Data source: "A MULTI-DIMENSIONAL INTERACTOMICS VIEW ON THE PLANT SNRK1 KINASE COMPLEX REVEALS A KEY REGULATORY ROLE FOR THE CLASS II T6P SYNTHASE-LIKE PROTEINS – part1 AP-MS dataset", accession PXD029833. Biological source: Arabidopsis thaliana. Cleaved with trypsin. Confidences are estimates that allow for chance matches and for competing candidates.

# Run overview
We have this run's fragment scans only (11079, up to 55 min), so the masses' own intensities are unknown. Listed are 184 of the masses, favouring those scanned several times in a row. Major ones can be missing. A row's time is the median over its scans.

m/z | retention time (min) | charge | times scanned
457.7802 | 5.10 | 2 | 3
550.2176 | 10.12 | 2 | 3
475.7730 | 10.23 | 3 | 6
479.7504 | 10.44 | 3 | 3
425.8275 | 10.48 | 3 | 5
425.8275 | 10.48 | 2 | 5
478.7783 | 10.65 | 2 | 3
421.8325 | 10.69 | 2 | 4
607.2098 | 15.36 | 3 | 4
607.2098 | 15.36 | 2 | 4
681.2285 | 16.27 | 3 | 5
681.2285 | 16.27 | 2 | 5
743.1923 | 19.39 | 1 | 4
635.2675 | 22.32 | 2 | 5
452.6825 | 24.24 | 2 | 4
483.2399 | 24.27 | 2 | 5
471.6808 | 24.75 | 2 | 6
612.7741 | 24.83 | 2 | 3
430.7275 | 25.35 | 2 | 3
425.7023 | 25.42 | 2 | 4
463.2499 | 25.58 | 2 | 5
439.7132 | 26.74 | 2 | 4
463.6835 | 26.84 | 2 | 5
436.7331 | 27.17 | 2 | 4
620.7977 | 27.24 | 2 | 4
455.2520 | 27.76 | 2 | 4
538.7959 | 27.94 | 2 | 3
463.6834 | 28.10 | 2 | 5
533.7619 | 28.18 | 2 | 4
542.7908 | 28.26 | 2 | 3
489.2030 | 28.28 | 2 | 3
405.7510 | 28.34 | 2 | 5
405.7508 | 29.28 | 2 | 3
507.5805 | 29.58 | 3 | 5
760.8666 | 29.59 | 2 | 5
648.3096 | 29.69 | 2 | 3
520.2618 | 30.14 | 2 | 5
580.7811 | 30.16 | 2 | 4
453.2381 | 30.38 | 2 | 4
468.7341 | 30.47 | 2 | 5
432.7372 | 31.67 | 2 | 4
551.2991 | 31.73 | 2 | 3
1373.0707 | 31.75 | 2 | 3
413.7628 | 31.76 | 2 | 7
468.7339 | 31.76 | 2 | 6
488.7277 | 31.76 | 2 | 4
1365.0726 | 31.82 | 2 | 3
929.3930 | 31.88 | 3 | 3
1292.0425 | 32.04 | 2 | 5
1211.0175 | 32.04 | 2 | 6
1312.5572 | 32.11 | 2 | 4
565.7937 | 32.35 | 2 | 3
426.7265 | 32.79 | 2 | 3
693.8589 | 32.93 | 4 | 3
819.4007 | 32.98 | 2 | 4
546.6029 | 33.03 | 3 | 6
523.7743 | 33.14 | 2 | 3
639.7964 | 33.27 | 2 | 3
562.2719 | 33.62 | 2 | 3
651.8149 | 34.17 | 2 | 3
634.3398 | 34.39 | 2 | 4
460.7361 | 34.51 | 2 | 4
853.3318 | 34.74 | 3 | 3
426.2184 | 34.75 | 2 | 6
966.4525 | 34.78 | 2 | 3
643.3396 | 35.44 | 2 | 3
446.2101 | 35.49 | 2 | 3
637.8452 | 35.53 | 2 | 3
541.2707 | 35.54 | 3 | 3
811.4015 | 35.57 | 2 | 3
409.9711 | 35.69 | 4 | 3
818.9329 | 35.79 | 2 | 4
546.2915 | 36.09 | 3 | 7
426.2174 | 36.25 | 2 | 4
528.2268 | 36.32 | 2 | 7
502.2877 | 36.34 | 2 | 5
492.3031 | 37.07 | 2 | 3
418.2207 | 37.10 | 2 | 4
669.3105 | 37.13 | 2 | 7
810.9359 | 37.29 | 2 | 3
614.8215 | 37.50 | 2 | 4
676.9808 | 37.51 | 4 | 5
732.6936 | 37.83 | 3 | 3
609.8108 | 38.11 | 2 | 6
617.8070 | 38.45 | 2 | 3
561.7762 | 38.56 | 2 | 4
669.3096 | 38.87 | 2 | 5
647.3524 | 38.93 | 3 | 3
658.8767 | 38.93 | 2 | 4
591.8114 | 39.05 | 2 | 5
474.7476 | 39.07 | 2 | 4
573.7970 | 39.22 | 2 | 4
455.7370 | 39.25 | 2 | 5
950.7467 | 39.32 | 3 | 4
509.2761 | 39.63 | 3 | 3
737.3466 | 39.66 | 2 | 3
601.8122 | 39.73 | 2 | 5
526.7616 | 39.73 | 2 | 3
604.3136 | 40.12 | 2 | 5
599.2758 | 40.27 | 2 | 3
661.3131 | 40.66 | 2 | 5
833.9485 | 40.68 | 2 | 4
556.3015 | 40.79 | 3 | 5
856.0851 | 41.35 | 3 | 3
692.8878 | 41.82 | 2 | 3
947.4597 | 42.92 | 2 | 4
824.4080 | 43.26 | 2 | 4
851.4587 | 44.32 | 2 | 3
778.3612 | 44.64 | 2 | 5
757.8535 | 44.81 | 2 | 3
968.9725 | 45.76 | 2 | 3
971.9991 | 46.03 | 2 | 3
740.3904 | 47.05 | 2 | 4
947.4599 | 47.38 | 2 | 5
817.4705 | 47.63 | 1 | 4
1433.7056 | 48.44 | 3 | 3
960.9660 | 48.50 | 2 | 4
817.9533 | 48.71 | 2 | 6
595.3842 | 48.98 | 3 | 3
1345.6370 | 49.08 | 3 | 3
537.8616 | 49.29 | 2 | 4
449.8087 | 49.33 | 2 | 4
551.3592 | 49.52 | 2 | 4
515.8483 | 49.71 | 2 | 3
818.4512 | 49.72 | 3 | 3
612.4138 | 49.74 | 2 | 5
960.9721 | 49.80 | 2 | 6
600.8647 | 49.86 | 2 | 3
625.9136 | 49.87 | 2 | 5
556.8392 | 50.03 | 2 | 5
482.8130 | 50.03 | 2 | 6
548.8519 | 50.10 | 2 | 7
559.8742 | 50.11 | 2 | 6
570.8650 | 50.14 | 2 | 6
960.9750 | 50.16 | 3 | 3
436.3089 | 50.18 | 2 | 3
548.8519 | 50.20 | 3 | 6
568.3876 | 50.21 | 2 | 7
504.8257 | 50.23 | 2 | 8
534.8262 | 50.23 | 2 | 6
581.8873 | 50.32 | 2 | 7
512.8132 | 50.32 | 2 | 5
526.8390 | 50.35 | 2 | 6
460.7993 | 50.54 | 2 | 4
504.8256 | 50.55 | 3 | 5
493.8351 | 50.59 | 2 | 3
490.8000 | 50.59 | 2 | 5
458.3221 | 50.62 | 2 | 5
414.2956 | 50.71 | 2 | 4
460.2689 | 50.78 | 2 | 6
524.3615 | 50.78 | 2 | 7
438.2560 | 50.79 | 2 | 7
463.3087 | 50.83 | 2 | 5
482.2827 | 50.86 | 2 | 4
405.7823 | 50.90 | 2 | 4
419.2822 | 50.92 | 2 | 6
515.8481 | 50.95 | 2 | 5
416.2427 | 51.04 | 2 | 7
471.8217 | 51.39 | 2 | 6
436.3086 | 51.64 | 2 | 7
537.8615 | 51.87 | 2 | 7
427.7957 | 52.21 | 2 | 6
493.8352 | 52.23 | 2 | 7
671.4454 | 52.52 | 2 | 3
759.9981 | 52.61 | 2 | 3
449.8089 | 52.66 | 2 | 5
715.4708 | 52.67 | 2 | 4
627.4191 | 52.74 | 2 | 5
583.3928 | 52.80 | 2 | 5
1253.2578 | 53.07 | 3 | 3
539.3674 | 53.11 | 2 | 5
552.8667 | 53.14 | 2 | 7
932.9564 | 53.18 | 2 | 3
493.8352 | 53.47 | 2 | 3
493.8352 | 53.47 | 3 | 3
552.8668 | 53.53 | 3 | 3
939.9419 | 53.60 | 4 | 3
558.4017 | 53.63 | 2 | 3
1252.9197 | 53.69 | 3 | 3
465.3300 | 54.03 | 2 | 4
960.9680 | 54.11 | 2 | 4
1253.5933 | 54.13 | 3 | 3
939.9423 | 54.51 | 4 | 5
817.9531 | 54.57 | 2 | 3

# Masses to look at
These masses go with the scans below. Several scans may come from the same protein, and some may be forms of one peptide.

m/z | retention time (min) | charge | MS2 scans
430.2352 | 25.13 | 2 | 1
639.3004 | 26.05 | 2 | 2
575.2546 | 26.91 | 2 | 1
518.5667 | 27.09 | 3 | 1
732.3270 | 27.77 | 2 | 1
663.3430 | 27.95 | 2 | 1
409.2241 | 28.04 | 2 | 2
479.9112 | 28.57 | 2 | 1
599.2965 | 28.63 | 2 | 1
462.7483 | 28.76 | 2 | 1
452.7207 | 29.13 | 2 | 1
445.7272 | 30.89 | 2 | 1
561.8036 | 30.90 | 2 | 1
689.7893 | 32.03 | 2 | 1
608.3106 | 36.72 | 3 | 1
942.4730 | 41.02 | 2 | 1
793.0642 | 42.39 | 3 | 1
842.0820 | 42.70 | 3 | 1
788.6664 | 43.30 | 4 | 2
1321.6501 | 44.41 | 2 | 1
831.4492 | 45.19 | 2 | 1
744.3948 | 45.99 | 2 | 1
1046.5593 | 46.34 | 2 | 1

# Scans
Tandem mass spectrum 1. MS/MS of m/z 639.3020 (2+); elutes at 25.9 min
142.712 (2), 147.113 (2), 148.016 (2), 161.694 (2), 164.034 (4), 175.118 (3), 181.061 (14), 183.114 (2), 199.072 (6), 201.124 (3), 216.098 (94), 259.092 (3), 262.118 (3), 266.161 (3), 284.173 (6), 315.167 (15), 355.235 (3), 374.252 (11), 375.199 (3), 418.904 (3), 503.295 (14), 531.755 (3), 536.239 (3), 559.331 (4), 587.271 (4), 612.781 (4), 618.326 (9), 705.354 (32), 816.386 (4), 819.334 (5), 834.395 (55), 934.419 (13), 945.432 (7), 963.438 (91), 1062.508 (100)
What each peak is: 147.113 (y1) | 199.072 (b2-NH3) | 216.098 (b2) | 259.092 (internal EE) | 315.167 (b3) | 374.252 (y3) | 503.295 (y4) | 531.755 (y9^2) | 587.271 (y10-NH3^2) | 618.326 (y5) | 705.354 (y6) | 816.386 (y7-H2O) | 834.395 (y7) | 945.432 (y8-H2O) | 963.438 (y8) | 1062.508 (y9)
Sequence: SQVEESDEARK (99%)
Protein: Probable ADP-ribosylation factor GTPase-activating protein AGD8 (AGD8, Q8H100)

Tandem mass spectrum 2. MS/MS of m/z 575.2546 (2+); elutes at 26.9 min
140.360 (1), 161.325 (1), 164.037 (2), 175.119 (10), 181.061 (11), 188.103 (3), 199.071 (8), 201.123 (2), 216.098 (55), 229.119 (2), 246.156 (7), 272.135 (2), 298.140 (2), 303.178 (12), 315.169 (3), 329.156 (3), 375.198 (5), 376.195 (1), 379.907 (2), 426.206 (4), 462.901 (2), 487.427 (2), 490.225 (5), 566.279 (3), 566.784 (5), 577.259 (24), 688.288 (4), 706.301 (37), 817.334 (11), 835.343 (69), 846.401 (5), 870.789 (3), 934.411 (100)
Relative to scan 1, this peptide measures about 128.09 Da lighter. The peaks in common include scan 1's b2 and b3. Shifted by that mass: that scan's y3 to 246.156 (y2 here), y4 to 375.198 (y3 here), y5 to 490.225 (y4 here), y6 to 577.259 (y5 here), y7 to 706.301 (y6 here).
What each peak is: 175.119 (y1) | 188.103 (a2) | 199.071 (b2-NH3) | 201.123 (internal VE-CO) | 216.098 (b2) | 229.119 (internal VE) | 246.156 (y2) | 298.140 (b3-NH3) | 315.169 (b3) | 375.198 (y3) | 490.225 (y4) | 577.259 (y5) | 688.288 (y6-H2O) | 706.301 (y6) | 817.334 (y7-H2O) | 835.343 (y7) | 934.411 (y8)
Sequence: SQVEESDEAR (99%)
Protein: Probable ADP-ribosylation factor GTPase-activating protein AGD8 (AGD8, Q8H100)

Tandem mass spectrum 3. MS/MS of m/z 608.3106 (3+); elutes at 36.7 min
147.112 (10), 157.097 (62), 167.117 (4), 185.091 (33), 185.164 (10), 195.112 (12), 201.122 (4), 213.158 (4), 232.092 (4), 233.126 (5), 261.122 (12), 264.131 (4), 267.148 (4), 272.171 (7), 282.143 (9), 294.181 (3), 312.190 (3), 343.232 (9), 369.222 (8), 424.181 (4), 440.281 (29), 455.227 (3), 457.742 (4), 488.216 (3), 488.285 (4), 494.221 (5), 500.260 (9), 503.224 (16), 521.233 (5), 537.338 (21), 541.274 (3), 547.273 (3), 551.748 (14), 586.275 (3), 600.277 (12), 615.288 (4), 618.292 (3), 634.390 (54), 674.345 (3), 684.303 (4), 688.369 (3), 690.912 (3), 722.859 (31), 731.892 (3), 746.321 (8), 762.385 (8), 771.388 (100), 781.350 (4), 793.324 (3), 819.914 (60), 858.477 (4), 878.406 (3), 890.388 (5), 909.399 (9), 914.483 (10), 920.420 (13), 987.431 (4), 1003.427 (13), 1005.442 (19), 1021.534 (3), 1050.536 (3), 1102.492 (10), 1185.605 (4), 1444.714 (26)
What each peak is: 147.112 (y1) | 157.097 (a2) | 167.117 (internal PP-CO) | 185.091 (b2) | 195.112 (internal PP) | 233.126 (internal PY-CO) | 261.122 (internal PY) | 264.131 (b3-H2O) | 282.143 (b3) | 294.181 (internal PPV) | 343.232 (y3) | 424.181 (internal PYY) | 440.281 (y4) | 455.227 (internal PPPY) | 488.285 (internal PPPPV) | 521.233 (internal PPYY) | 537.338 (y5) | 551.748 (b9^2) | 618.292 (internal PPPYY) | 634.390 (y6) | 684.303 (internal PPYYY) | 722.859 (y12^2) | 762.385 (y13-H2O^2) | 771.388 (y13^2) | 781.350 (internal PPPYYY) | 819.914 (y14^2) | 858.477 (y8) | 1021.534 (y9) | 1102.492 (b9) | 1444.714 (y12)
Sequence: SPPPPYYYHSPPPPVK (99%)
Protein: Proline-rich extensin-like family protein (EXT21, Q9ZW80)

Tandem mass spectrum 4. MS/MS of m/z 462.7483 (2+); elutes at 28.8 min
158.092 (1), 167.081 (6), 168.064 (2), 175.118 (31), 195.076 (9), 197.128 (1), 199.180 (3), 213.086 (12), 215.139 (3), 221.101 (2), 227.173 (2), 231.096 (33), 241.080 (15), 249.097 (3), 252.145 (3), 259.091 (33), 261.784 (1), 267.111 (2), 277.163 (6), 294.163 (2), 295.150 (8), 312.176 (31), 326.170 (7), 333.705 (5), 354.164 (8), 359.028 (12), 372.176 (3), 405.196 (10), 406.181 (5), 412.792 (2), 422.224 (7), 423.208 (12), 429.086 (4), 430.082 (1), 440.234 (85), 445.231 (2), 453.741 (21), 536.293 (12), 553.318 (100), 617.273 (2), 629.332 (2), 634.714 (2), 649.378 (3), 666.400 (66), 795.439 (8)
What each peak is: 158.092 (y1-NH3) | 175.118 (y1) | 199.180 (internal IL-CO) | 227.173 (internal IL) | 231.096 (a2) | 241.080 (b2-H2O) | 259.091 (b2) | 277.163 (y4^2) | 294.163 (y2-H2O) | 295.150 (y2-NH3) | 312.176 (y2) | 333.705 (y5^2) | 354.164 (b3-H2O) | 372.176 (b3) | 422.224 (y3-H2O) | 423.208 (y3-NH3) | 440.234 (y3) | 453.741 (precursor-H2O^2) | 536.293 (y4-NH3) | 553.318 (y4) | 649.378 (y5-NH3) | 666.400 (y5) | 795.439 (y6)
Sequence: EEILQHR (99%)
Protein: Eukaryotic translation initiation factor isoform 4G-2 (EIF(ISO)4G2, O82233)

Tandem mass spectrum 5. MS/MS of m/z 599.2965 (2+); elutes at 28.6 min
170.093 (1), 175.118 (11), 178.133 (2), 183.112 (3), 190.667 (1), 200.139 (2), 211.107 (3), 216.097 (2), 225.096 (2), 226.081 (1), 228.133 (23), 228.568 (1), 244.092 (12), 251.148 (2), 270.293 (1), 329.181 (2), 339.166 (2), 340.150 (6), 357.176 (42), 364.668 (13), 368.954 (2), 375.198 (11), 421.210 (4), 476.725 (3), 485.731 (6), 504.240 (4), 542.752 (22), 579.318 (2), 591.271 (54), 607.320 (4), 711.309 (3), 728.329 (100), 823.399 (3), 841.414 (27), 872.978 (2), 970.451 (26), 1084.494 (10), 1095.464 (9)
What each peak is: 175.118 (y1) | 200.139 (a2) | 211.107 (b2-NH3) | 216.097 (internal NE-CO) | 225.096 (internal HS) | 226.081 (internal NE-H2O) | 228.133 (b2) | 244.092 (internal NE) | 251.148 (internal IH) | 329.181 (a3) | 339.166 (b3-H2O) | 340.150 (b3-NH3) | 357.176 (b3) | 364.668 (y6^2) | 375.198 (y3) | 421.210 (y7^2) | 476.725 (y8-H2O^2) | 485.731 (y8^2) | 504.240 (y4) | 542.752 (y9^2) | 591.271 (y5) | 607.320 (b5) | 711.309 (y6-NH3) | 728.329 (y6) | 823.399 (b7) | 841.414 (y7) | 970.451 (y8) | 1084.494 (y9)
Sequence: INEIHSEAER (99%)
Protein: Eukaryotic translation initiation factor isoform 4G-2 (EIF(ISO)4G2, O82233)

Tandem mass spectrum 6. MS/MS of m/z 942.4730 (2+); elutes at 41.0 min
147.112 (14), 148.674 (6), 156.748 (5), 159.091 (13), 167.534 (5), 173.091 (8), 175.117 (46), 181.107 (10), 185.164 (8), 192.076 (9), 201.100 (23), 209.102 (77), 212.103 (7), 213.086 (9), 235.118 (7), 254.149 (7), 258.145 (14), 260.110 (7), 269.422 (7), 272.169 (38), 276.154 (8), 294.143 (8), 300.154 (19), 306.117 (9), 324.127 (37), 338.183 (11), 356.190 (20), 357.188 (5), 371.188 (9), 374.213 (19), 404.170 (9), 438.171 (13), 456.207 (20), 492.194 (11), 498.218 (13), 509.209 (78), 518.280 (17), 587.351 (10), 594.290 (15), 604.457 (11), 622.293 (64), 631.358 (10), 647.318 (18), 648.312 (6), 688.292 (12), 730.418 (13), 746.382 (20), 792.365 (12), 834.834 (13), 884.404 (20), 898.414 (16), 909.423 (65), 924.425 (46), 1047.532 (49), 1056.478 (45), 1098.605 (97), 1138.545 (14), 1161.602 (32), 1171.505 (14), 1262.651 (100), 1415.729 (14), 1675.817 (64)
What each peak is: 147.112 (y1) | 181.107 (a2) | 209.102 (b2) | 258.145 (y2-H2O) | 276.154 (y2) | 306.117 (b3-H2O) | 324.127 (b3) | 438.171 (b4) | 509.209 (b5) | 518.280 (y4) | 622.293 (b6) | 647.318 (y5) | 746.382 (y6) | 792.365 (b8-H2O) | 1138.545 (b11) | 1161.602 (y10) | 1262.651 (y11) | 1675.817 (y15)
Sequence: AHDNAITSSQLVEEIEK (99%)
Protein: Transcription regulator (NOT1, F4HVV6)

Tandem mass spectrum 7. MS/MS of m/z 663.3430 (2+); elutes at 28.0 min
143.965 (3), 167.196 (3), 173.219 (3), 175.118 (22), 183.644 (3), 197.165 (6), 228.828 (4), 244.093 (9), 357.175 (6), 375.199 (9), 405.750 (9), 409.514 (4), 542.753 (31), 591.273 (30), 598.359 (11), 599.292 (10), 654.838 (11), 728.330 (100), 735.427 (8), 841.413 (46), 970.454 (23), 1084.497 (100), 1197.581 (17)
Relative to scan 5, this peptide measures about 128.09 Da heavier. Recurring here: that scan's y1, y3, y5, y6, y7, y8, y9 and y9^2.
What each peak is: 175.118 (y1) | 244.093 (internal NE) | 357.175 (internal INE) | 375.199 (y3) | 542.753 (y9^2) | 591.273 (y5) | 598.359 (b5) | 599.292 (y10^2) | 728.330 (y6) | 841.413 (y7) | 970.454 (y8) | 1084.497 (y9) | 1197.581 (y10)
Sequence: KINEIHSEAER (99%)
Protein: Eukaryotic translation initiation factor isoform 4G-2 (EIF(ISO)4G2, O82233)

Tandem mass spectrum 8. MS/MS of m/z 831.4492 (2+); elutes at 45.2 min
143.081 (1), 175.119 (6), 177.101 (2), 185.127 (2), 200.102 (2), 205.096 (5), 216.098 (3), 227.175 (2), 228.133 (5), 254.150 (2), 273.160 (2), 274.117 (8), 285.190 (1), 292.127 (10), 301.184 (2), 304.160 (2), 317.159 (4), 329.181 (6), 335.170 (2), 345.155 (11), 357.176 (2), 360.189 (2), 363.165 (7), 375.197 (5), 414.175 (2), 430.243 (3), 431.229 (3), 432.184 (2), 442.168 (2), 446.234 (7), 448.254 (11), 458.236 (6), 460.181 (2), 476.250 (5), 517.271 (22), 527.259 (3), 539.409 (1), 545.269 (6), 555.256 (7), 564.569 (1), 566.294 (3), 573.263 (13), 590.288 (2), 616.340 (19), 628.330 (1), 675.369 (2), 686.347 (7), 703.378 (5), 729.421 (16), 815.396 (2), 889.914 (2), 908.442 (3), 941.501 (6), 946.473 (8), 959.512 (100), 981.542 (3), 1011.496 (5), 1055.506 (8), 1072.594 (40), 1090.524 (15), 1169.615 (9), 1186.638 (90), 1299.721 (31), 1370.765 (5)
What each peak is: 143.081 (internal AA) | 175.119 (y1) | 177.101 (a2) | 185.127 (internal AL) | 205.096 (b2) | 216.098 (internal GSA) | 228.133 (internal LN) | 274.117 (b3-H2O) | 292.127 (b3) | 304.160 (y2) | 329.181 (internal GSAL) | 335.170 (a4) | 345.155 (b4-H2O) | 357.176 (internal NIE) | 363.165 (b4) | 375.197 (y3) | 446.234 (y4) | 448.254 (a5) | 458.236 (b5-H2O) | 476.250 (b5) | 517.271 (y5) | 573.263 (b6-NH3) | 590.288 (b6) | 616.340 (y6) | 686.347 (b7-NH3) | 703.378 (b7) | 729.421 (y7) | 815.396 (b8-NH3) | 941.501 (y9-H2O) | 959.512 (y9) | 1072.594 (y10) | 1169.615 (y11-NH3) | 1186.638 (y11) | 1299.721 (y12) | 1370.765 (y13)
Sequence: FGSALNIETLVAAAER (99%)
Protein: Transcription regulator (NOT1, F4HVV6)

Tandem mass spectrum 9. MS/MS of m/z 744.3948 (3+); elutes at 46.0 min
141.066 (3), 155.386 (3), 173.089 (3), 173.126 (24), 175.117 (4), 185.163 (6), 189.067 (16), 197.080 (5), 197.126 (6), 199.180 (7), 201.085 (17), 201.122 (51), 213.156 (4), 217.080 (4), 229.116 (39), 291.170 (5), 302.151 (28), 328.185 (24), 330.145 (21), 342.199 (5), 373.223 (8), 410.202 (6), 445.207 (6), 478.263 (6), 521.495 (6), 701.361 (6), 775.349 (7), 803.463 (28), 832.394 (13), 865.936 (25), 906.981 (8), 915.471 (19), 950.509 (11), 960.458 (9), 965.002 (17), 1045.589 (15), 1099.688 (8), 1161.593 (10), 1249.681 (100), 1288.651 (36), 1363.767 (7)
What each peak is: 189.067 (b2) | 302.151 (b3) | 701.361 (y11^2) | 832.394 (y6) | 865.936 (y14^2) | 915.471 (y15^2) | 960.458 (y7) | 965.002 (y16^2)
Sequence: MGIVVSELLSQLQDWNNRK picked at isotope +1 (90%)
Protein: E3 ubiquitin-protein ligase UPL6 (UPL6, Q8RWB8)

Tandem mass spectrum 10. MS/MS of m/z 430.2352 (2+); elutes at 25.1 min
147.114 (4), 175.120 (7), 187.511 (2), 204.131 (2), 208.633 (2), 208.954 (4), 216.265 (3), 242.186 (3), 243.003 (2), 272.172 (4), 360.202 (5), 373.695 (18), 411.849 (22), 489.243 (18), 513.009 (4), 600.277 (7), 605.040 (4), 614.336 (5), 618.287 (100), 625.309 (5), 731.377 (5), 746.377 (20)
What each peak is: 175.120 (y1) | 242.186 (b2) | 360.202 (y3) | 373.695 (y6^2) | 489.243 (y4) | 600.277 (y5-H2O) | 618.287 (y5) | 746.377 (y6)
Sequence: LKEENAR (99%)
Protein: CBL-interacting serine/threonine-protein kinase 26 (CIPK26, Q84VQ3)

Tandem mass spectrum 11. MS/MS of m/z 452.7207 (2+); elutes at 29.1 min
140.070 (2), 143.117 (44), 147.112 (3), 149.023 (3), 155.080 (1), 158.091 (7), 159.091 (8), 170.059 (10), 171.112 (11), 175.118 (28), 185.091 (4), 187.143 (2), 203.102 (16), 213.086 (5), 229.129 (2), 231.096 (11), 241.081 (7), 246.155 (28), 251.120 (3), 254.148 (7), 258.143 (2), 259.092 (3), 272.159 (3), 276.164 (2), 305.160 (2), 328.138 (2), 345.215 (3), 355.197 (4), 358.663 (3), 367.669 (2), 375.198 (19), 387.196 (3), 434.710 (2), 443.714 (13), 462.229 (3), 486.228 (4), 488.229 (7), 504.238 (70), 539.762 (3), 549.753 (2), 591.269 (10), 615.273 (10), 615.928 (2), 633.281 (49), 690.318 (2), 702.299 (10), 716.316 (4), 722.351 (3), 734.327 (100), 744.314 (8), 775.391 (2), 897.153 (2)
What each peak is: 143.117 (a2) | 158.091 (y1-NH3) | 171.112 (b2) | 175.118 (y1) | 203.102 (internal TE-CO) | 213.086 (internal TE-H2O) | 229.129 (y2-NH3) | 231.096 (internal TE) | 241.081 (internal EE-H2O) | 246.155 (y2) | 254.148 (b3-H2O) | 259.092 (internal EE) | 272.159 (b3) | 358.663 (y6-H2O^2) | 367.669 (y6^2) | 375.198 (y3) | 443.714 (precursor-H2O^2) | 486.228 (y4-H2O) | 504.238 (y4) | 615.273 (y5-H2O) | 633.281 (y5) | 716.316 (y6-H2O) | 734.327 (y6)
Sequence: GLTEEEAR (99%)
Protein: Elongator complex protein 3 (HAG3, Q93ZR1)

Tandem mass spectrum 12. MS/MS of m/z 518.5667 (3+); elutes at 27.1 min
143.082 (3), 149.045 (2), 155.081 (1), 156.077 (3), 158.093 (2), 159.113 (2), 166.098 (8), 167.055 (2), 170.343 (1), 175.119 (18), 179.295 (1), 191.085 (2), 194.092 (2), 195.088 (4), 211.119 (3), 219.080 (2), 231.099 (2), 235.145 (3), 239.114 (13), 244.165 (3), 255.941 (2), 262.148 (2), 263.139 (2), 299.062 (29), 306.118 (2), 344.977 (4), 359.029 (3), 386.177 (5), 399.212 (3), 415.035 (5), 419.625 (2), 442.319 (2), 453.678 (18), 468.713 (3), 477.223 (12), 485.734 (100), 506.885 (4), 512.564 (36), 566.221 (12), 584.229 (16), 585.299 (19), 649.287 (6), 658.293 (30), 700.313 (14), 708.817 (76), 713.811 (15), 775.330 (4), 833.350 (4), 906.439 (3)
What each peak is: 158.093 (y1-NH3) | 175.119 (y1) | 211.119 (a2) | 231.099 (internal TE) | 239.114 (b2) | 262.148 (y2) | 386.177 (internal DNR) | 399.212 (y3) | 477.223 (y7-NH3^2) | 485.734 (y7^2) | 512.564 (precursor-H2O^3) | 566.221 (b5-H2O) | 584.229 (b5) | 585.299 (y4) | 649.287 (y10-H2O^2) | 658.293 (y10^2) | 700.313 (y5) | 708.817 (y11^2)
Sequence: HTETDNRDWHSR (99%)
Protein: Eukaryotic translation initiation factor isoform 4G-2 (EIF(ISO)4G2, O82233)

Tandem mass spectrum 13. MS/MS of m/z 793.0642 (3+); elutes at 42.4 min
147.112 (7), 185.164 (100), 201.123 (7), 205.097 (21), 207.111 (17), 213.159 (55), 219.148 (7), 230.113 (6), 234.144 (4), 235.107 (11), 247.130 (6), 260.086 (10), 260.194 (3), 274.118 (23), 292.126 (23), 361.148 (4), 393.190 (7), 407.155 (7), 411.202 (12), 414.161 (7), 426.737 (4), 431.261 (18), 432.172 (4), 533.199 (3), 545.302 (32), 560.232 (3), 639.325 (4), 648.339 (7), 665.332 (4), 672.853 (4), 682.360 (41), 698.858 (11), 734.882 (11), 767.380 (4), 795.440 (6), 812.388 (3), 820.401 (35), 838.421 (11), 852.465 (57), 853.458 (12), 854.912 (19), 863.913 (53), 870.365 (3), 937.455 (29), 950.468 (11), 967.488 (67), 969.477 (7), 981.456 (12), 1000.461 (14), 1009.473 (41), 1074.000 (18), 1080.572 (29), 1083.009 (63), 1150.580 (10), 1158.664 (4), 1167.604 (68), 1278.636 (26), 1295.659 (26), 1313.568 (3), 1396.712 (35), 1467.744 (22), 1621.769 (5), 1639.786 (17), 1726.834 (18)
What each peak is: no assignments
Sequence: not identified

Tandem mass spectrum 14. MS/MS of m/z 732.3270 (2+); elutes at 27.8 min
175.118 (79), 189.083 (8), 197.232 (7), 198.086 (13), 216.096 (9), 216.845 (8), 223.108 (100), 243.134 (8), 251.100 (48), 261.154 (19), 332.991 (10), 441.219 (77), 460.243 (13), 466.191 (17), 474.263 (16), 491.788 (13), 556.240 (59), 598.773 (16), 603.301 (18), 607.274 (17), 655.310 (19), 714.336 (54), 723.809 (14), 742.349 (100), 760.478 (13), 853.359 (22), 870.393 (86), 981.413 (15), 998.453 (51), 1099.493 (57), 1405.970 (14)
What each peak is: 175.118 (y1) | 198.086 (internal NT-H2O) | 216.096 (internal NT) | 223.108 (a2) | 251.100 (b2) | 441.219 (y3) | 466.191 (b4) | 556.240 (y4) | 598.773 (y10-NH3^2) | 607.274 (y10^2) | 655.310 (y5) | 723.809 (precursor-NH3^2) | 742.349 (y6) | 853.359 (y7-NH3) | 870.393 (y7) | 981.413 (y8-NH3) | 998.453 (y8) | 1099.493 (y9)
Sequence: SYNTQQSVDHER (99%)
Protein: Uncharacterized protein F13G24.140 (F13G24.140, Q9SD90)

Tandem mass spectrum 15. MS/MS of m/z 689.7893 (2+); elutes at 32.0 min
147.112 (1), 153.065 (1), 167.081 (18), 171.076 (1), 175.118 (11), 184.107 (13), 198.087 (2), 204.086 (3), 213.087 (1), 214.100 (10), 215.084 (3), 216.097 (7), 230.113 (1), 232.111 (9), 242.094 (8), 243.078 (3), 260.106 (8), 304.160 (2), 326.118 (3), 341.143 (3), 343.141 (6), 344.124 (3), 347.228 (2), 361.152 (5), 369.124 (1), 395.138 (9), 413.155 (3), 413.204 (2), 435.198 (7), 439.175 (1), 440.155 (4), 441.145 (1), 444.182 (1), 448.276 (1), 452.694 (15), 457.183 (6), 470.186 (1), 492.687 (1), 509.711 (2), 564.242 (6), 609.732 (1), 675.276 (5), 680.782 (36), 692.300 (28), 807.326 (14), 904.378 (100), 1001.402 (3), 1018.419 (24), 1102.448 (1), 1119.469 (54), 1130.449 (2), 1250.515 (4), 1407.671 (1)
What each peak is: 175.118 (y1) | 198.087 (internal TN-H2O) | 213.087 (internal PD) | 216.097 (internal TN) | 232.111 (a2) | 242.094 (b2-H2O) | 243.078 (b2-NH3) | 260.106 (b2) | 304.160 (y2) | 341.143 (internal PDQ) | 343.141 (b3-H2O) | 344.124 (b3-NH3) | 361.152 (b3) | 435.198 (y3) | 444.182 (y7-NH3^2) | 452.694 (y7^2) | 457.183 (b4-H2O) | 470.186 (internal PDQE) | 509.711 (y8^2) | 564.242 (y4) | 675.276 (y5-NH3) | 680.782 (precursor-H2O^2) | 692.300 (y5) | 807.326 (y6) | 904.378 (y7) | 1001.402 (y8-NH3) | 1018.419 (y8) | 1102.448 (y9-NH3) | 1119.469 (y9) | 1250.515 (y10)
Sequence: QMTNPDQEMER (99%)
Protein: Eukaryotic translation initiation factor isoform 4G-2 (EIF(ISO)4G2, O82233)

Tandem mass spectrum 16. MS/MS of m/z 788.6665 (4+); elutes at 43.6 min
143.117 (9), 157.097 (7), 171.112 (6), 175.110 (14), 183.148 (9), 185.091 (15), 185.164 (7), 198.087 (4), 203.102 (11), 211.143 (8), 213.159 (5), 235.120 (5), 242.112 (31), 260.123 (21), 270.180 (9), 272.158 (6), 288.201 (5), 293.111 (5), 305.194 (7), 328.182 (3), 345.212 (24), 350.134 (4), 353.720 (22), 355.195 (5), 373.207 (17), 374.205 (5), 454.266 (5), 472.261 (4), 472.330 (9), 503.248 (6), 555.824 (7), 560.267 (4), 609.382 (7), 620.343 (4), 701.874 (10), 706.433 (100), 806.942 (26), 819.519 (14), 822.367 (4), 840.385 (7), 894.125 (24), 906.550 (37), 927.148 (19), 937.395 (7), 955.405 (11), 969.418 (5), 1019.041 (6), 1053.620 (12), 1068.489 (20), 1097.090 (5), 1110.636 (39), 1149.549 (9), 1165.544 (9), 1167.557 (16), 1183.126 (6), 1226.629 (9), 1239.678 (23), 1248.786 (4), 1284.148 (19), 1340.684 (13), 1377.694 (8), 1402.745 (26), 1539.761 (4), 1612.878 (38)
What each peak is: 143.117 (internal GI-CO) | 157.097 (internal GV) | 171.112 (internal GI) | 175.110 (a2) | 183.148 (internal PI-CO) | 185.091 (b2-H2O) | 185.164 (internal IV-CO) | 203.102 (b2) | 211.143 (internal PI) | 213.159 (internal IV) | 235.120 (internal PH) | 242.112 (b3-H2O) | 260.123 (b3) | 270.180 (internal GIV) | 272.158 (internal TGI) | 288.201 (y2) | 293.111 (internal YE) | 305.194 (y5^2) | 345.212 (a4) | 350.134 (internal YEG) | 353.720 (y6^2) | 355.195 (b4-H2O) | 373.207 (b4) | 374.205 (internal PIY) | 454.266 (b5-H2O) | 503.248 (internal PIYE) | 555.824 (y10^2) | 560.267 (internal PIYEG) | 609.382 (y5) | 620.343 (y11^2) | 701.874 (y12^2) | 706.433 (y6) | 806.942 (y14^2) | 819.519 (y7) | 906.550 (y8) | 927.148 (y26^3) | 1019.041 (y18^2) | 1053.620 (y9) | 1097.090 (y20^2) | 1110.636 (y10) | 1226.629 (y23^2) | 1239.678 (y11) | 1284.148 (y24^2) | 1402.745 (y12) | 1539.761 (b16) | 1612.878 (y14)
Sequence: TTGIVLDSGDGVSHTVPIYEGFSLPHAILR (95%)
Protein: Actin-8 (ACT8, Q96293) (or a close relative)

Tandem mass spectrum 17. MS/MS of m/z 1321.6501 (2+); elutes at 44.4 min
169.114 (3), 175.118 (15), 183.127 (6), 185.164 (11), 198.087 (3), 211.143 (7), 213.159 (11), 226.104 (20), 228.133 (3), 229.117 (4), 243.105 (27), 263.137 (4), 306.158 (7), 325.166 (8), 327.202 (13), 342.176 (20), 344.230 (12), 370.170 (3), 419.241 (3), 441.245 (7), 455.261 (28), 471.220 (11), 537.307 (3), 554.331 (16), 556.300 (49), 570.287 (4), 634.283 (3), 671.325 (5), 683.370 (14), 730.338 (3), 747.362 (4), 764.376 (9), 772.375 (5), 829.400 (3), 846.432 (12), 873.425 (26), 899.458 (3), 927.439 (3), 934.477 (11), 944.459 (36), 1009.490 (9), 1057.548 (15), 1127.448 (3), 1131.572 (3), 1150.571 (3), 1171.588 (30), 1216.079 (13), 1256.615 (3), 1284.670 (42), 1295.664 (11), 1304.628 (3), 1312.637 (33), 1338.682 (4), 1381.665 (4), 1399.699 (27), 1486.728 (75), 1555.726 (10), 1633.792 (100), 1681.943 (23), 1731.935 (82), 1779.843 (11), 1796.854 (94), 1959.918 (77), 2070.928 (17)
What each peak is: 175.118 (y1) | 185.164 (a2) | 213.159 (b2) | 228.133 (internal QV) | 229.117 (internal VE) | 243.105 (internal NQ) | 306.158 (y2) | 327.202 (b3) | 342.176 (internal VNQ) | 419.241 (y3) | 441.245 (internal VNQV) | 455.261 (b4) | 471.220 (internal NQVE) | 537.307 (b5-NH3) | 554.331 (b5) | 556.300 (y4) | 671.325 (y5) | 683.370 (b6) | 772.375 (y6) | 829.400 (b7-NH3) | 846.432 (b7) | 873.425 (y7) | 927.439 (y8-NH3) | 944.459 (y8) | 1009.490 (b8) | 1057.548 (y9) | 1171.588 (y10) | 1284.670 (y11) | 1312.637 (precursor-H2O^2) | 1399.699 (y12) | 1486.728 (y13) | 1633.792 (y14) | 1779.843 (y15-NH3) | 1796.854 (y15) | 1959.918 (y16) | 2070.928 (y17-H2O)
Sequence: IVNQVEYYFSDLNLATTDHLMR (99%)
Protein: La-related protein 6B (LARP6B, O80567)

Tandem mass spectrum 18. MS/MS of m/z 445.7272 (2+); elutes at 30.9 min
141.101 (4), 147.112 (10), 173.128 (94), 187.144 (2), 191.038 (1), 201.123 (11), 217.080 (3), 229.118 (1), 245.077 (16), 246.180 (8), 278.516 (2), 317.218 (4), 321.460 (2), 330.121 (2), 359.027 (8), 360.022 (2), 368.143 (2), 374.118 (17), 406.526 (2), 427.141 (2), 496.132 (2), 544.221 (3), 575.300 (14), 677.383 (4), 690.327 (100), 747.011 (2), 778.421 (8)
What each peak is: 147.112 (y1) | 201.123 (a2) | 229.118 (b2) | 317.218 (y3) | 575.300 (y5)
Sequence: EVSEEVAK (30%) / LSDEEGLK (30%) / another sequence or form (40%)
More than one sequence is compatible with the scan.
Protein: Large ribosomal subunit protein uL10y (RPP0B, Q42112) (or a close relative), if the peptide is right

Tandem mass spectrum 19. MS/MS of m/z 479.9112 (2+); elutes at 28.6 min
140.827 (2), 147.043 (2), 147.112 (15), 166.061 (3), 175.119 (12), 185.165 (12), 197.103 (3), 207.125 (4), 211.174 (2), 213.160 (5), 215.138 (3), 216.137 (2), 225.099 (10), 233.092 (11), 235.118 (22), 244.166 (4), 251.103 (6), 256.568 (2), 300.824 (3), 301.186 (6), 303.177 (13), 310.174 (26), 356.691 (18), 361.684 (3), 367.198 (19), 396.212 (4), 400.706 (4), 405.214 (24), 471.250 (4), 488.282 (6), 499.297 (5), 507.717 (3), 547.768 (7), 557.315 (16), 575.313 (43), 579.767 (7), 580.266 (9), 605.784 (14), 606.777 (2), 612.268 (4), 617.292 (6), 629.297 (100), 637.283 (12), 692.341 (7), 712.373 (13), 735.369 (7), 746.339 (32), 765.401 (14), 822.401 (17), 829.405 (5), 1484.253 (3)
What each peak is: no assignments
Sequence: none found

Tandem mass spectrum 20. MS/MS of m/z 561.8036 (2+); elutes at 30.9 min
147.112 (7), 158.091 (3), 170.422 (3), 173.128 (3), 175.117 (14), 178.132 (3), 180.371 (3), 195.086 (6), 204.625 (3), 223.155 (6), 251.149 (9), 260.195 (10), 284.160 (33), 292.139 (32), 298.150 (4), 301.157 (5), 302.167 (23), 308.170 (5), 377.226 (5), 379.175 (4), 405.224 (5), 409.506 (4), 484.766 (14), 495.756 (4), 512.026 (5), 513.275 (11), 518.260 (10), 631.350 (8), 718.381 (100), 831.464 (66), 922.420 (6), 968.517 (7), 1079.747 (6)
What each peak is: 158.091 (y1-NH3) | 175.117 (y1) | 195.086 (internal GH) | 223.155 (internal HL-CO) | 251.149 (internal HL) | 292.139 (b3) | 308.170 (internal GHL) | 377.226 (a4) | 405.224 (b4) | 484.766 (y8^2) | 513.275 (y9^2) | 518.260 (y4) | 631.350 (y5) | 718.381 (y6) | 831.464 (y7) | 968.517 (y8)
Sequence: PGHLSLSQQR (99%)
Protein: Transcription regulator (NOT1, F4HVV6)

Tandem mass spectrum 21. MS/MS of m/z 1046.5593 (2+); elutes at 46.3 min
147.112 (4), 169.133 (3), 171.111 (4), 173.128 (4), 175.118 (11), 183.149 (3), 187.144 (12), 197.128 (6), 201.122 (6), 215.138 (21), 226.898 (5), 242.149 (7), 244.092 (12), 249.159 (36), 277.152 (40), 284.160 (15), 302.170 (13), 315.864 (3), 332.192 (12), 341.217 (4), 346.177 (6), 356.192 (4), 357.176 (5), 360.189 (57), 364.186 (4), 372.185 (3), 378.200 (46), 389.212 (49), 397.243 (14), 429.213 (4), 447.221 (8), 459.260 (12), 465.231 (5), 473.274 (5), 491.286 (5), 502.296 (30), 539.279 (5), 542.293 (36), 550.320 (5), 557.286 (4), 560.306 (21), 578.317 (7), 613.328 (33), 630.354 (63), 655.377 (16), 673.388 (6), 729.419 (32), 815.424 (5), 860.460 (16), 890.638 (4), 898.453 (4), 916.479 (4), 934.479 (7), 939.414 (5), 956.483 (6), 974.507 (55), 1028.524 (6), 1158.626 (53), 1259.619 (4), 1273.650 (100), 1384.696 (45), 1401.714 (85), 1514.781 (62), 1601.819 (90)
What each peak is: 147.112 (y1) | 171.111 (internal LG) | 187.144 (internal LT-CO) | 197.128 (internal LT-H2O) | 201.122 (y2-NH3) | 215.138 (internal LT) | 242.149 (internal LQ) | 244.092 (internal QD) | 249.159 (a2) | 277.152 (b2) | 284.160 (internal TLS-H2O) | 302.170 (internal TLS) | 332.192 (y3) | 341.217 (internal VQL) | 356.192 (internal LGNA) | 357.176 (internal LQD) | 360.189 (b3-H2O) | 372.185 (y4-NH3) | 378.200 (b3) | 389.212 (y4) | 473.274 (b4-H2O) | 491.286 (b4) | 502.296 (y5) | 550.320 (a5) | 560.306 (b5-H2O) | 578.317 (b5) | 613.328 (y6-NH3) | 630.354 (y6) | 673.388 (b6-H2O) | 729.419 (y7) | 860.460 (y8) | 916.479 (b8-H2O) | 934.479 (b8) | 974.507 (y9) | 1028.524 (y10-NH3) | 1158.626 (y11) | 1273.650 (y12) | 1384.696 (y13-NH3) | 1401.714 (y13) | 1514.781 (y14) | 1601.819 (y15)
Sequence: YLTLSLQDIANMVQLGNAK (99%)
Protein: COP9 signalosome complex subunit 3 (CSN3, Q8W575)

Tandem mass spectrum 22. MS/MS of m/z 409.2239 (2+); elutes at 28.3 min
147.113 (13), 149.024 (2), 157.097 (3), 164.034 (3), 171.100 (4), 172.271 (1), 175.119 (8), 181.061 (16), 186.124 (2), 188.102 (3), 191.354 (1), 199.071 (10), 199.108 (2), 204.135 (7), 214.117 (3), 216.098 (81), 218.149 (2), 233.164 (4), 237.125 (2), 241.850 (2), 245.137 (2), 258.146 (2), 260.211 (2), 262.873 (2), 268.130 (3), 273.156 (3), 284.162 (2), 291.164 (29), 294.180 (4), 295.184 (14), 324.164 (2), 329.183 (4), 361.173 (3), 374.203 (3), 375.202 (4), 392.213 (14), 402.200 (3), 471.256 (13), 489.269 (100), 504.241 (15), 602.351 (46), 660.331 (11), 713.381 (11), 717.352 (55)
What each peak is: 147.113 (y1) | 186.124 (y2-H2O) | 188.102 (a2) | 199.071 (b2-NH3) | 199.108 (internal PT) | 204.135 (y2) | 216.098 (b2) | 245.137 (y5^2) | 273.156 (y3-H2O) | 291.164 (y3) | 329.183 (b3) | 374.203 (y4-H2O) | 392.213 (y4) | 471.256 (y5-H2O) | 489.269 (y5) | 602.351 (y6) | 713.381 (y7-NH3)
Sequence: SQIPTSGK (99%)
Protein: Eukaryotic translation initiation factor isoform 4G-2 (EIF(ISO)4G2, O82233)

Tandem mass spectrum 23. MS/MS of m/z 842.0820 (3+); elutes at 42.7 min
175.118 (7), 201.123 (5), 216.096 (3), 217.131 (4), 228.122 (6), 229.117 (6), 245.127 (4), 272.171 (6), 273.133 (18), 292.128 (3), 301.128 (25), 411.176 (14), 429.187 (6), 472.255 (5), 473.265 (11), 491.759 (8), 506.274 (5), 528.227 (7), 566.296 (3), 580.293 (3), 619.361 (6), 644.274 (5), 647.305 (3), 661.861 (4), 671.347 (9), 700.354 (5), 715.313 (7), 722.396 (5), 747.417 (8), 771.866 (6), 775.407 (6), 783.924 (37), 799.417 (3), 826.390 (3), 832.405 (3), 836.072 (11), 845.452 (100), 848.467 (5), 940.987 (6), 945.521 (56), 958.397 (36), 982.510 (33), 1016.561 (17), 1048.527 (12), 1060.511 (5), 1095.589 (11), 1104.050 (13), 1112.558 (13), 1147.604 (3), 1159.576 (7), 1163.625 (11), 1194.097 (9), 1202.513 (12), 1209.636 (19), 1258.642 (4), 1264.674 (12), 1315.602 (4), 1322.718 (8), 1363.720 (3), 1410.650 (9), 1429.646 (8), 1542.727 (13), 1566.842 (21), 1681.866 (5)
What each peak is: 175.118 (y1) | 201.123 (internal IS) | 216.096 (internal QS) | 245.127 (y4-NH3^2) | 273.133 (a2) | 292.128 (internal YQ) | 301.128 (b2) | 411.176 (b3-H2O) | 429.187 (b3) | 472.255 (internal PFLN) | 491.759 (y8^2) | 506.274 (y4) | 528.227 (b9^2) | 619.361 (y5) | 644.274 (b5) | 661.861 (y11^2) | 715.313 (b6) | 722.396 (internal PFLNLH) | 771.866 (b13^2) | 775.407 (y13-NH3^2) | 783.924 (y13^2) | 836.072 (precursor-H2O^3) | 845.452 (y7) | 940.987 (y16^2) | 958.397 (b8) | 982.510 (y8) | 1048.527 (y18^2) | 1095.589 (y9) | 1104.050 (y19-NH3^2) | 1112.558 (y19^2) | 1194.097 (y20^2) | 1202.513 (b10) | 1209.636 (y10) | 1315.602 (b11) | 1322.718 (y11) | 1429.646 (b12) | 1542.727 (b13) | 1566.842 (y13) | 1681.866 (y14)
Sequence: HYQSQAQDPFLNLHPEISMLR (99%)
Protein: Cell division protein FtsZ homolog 2-1, chloroplastic (FTSZ2-1, O82533)
Likely co-fragmented peptide: VETGMIKPGM[+15.9949]VVTFAPTGLTTEVK (3+), giving 229.117 (b2) | 747.417 (y7) | 848.467 (y8) | 945.521 (y9) | 1016.561 (y10) | 1060.511 (b10) | 1159.576 (b11) | 1163.625 (y11) | 1258.642 (b12) | 1264.674 (y12)

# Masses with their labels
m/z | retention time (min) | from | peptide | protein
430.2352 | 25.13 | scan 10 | LKEENAR | CIPK26
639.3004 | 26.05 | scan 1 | SQVEESDEARK | AGD8
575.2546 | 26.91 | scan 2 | SQVEESDEAR | AGD8
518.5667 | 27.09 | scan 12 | HTETDNRDWHSR | EIF(ISO)4G2
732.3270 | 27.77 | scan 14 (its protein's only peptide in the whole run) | SYNTQQSVDHER | F13G24.140 (rests on one peptide)
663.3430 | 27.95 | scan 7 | KINEIHSEAER | EIF(ISO)4G2
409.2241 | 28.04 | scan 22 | SQIPTSGK | EIF(ISO)4G2
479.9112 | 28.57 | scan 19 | not assigned | -
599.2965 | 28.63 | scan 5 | INEIHSEAER | EIF(ISO)4G2
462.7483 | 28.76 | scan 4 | EEILQHR | EIF(ISO)4G2
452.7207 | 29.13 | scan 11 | GLTEEEAR | HAG3
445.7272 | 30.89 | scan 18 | EVSEEVAK (only a guess) | RPP0B (or a close relative), if the peptide is right
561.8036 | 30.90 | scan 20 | PGHLSLSQQR | NOT1
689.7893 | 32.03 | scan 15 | QMTNPDQEMER | EIF(ISO)4G2
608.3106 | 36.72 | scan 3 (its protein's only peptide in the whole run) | SPPPPYYYHSPPPPVK | EXT21 (rests on one peptide)
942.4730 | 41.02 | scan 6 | AHDNAITSSQLVEEIEK | NOT1
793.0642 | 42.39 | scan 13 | not assigned | -
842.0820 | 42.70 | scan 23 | HYQSQAQDPFLNLHPEISMLR | FTSZ2-1
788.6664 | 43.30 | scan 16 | TTGIVLDSGDGVSHTVPIYEGFSLPHAILR | ACT8 (or a close relative)
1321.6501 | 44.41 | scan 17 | IVNQVEYYFSDLNLATTDHLMR | LARP6B
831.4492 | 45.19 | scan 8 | FGSALNIETLVAAAER | NOT1
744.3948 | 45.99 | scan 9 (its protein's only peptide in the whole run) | MGIVVSELLSQLQDWNNRK picked at isotope +1 | UPL6 (rests on one peptide)
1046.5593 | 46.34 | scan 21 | YLTLSLQDIANMVQLGNAK | CSN3

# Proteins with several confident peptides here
- Scans 1 and 2: 2 peptides of Probable ADP-ribosylation factor GTPase-activating protein AGD8 (AGD8, Q8H100). These scans cover residues 301-311 of its 413 residues.
- Scans 4, 5, 7, 12, 15 and 22: 6 peptides of Eukaryotic translation initiation factor isoform 4G-2 (EIF(ISO)4G2, O82233). These scans cover residues 62-68, 112-131, 279-289 and 412-422 of its 747 residues.
- Scans 6, 8 and 20: 3 peptides of Transcription regulator (NOT1, F4HVV6). These scans cover residues 675-691, 975-990 and 1512-1521 of its 2431 residues.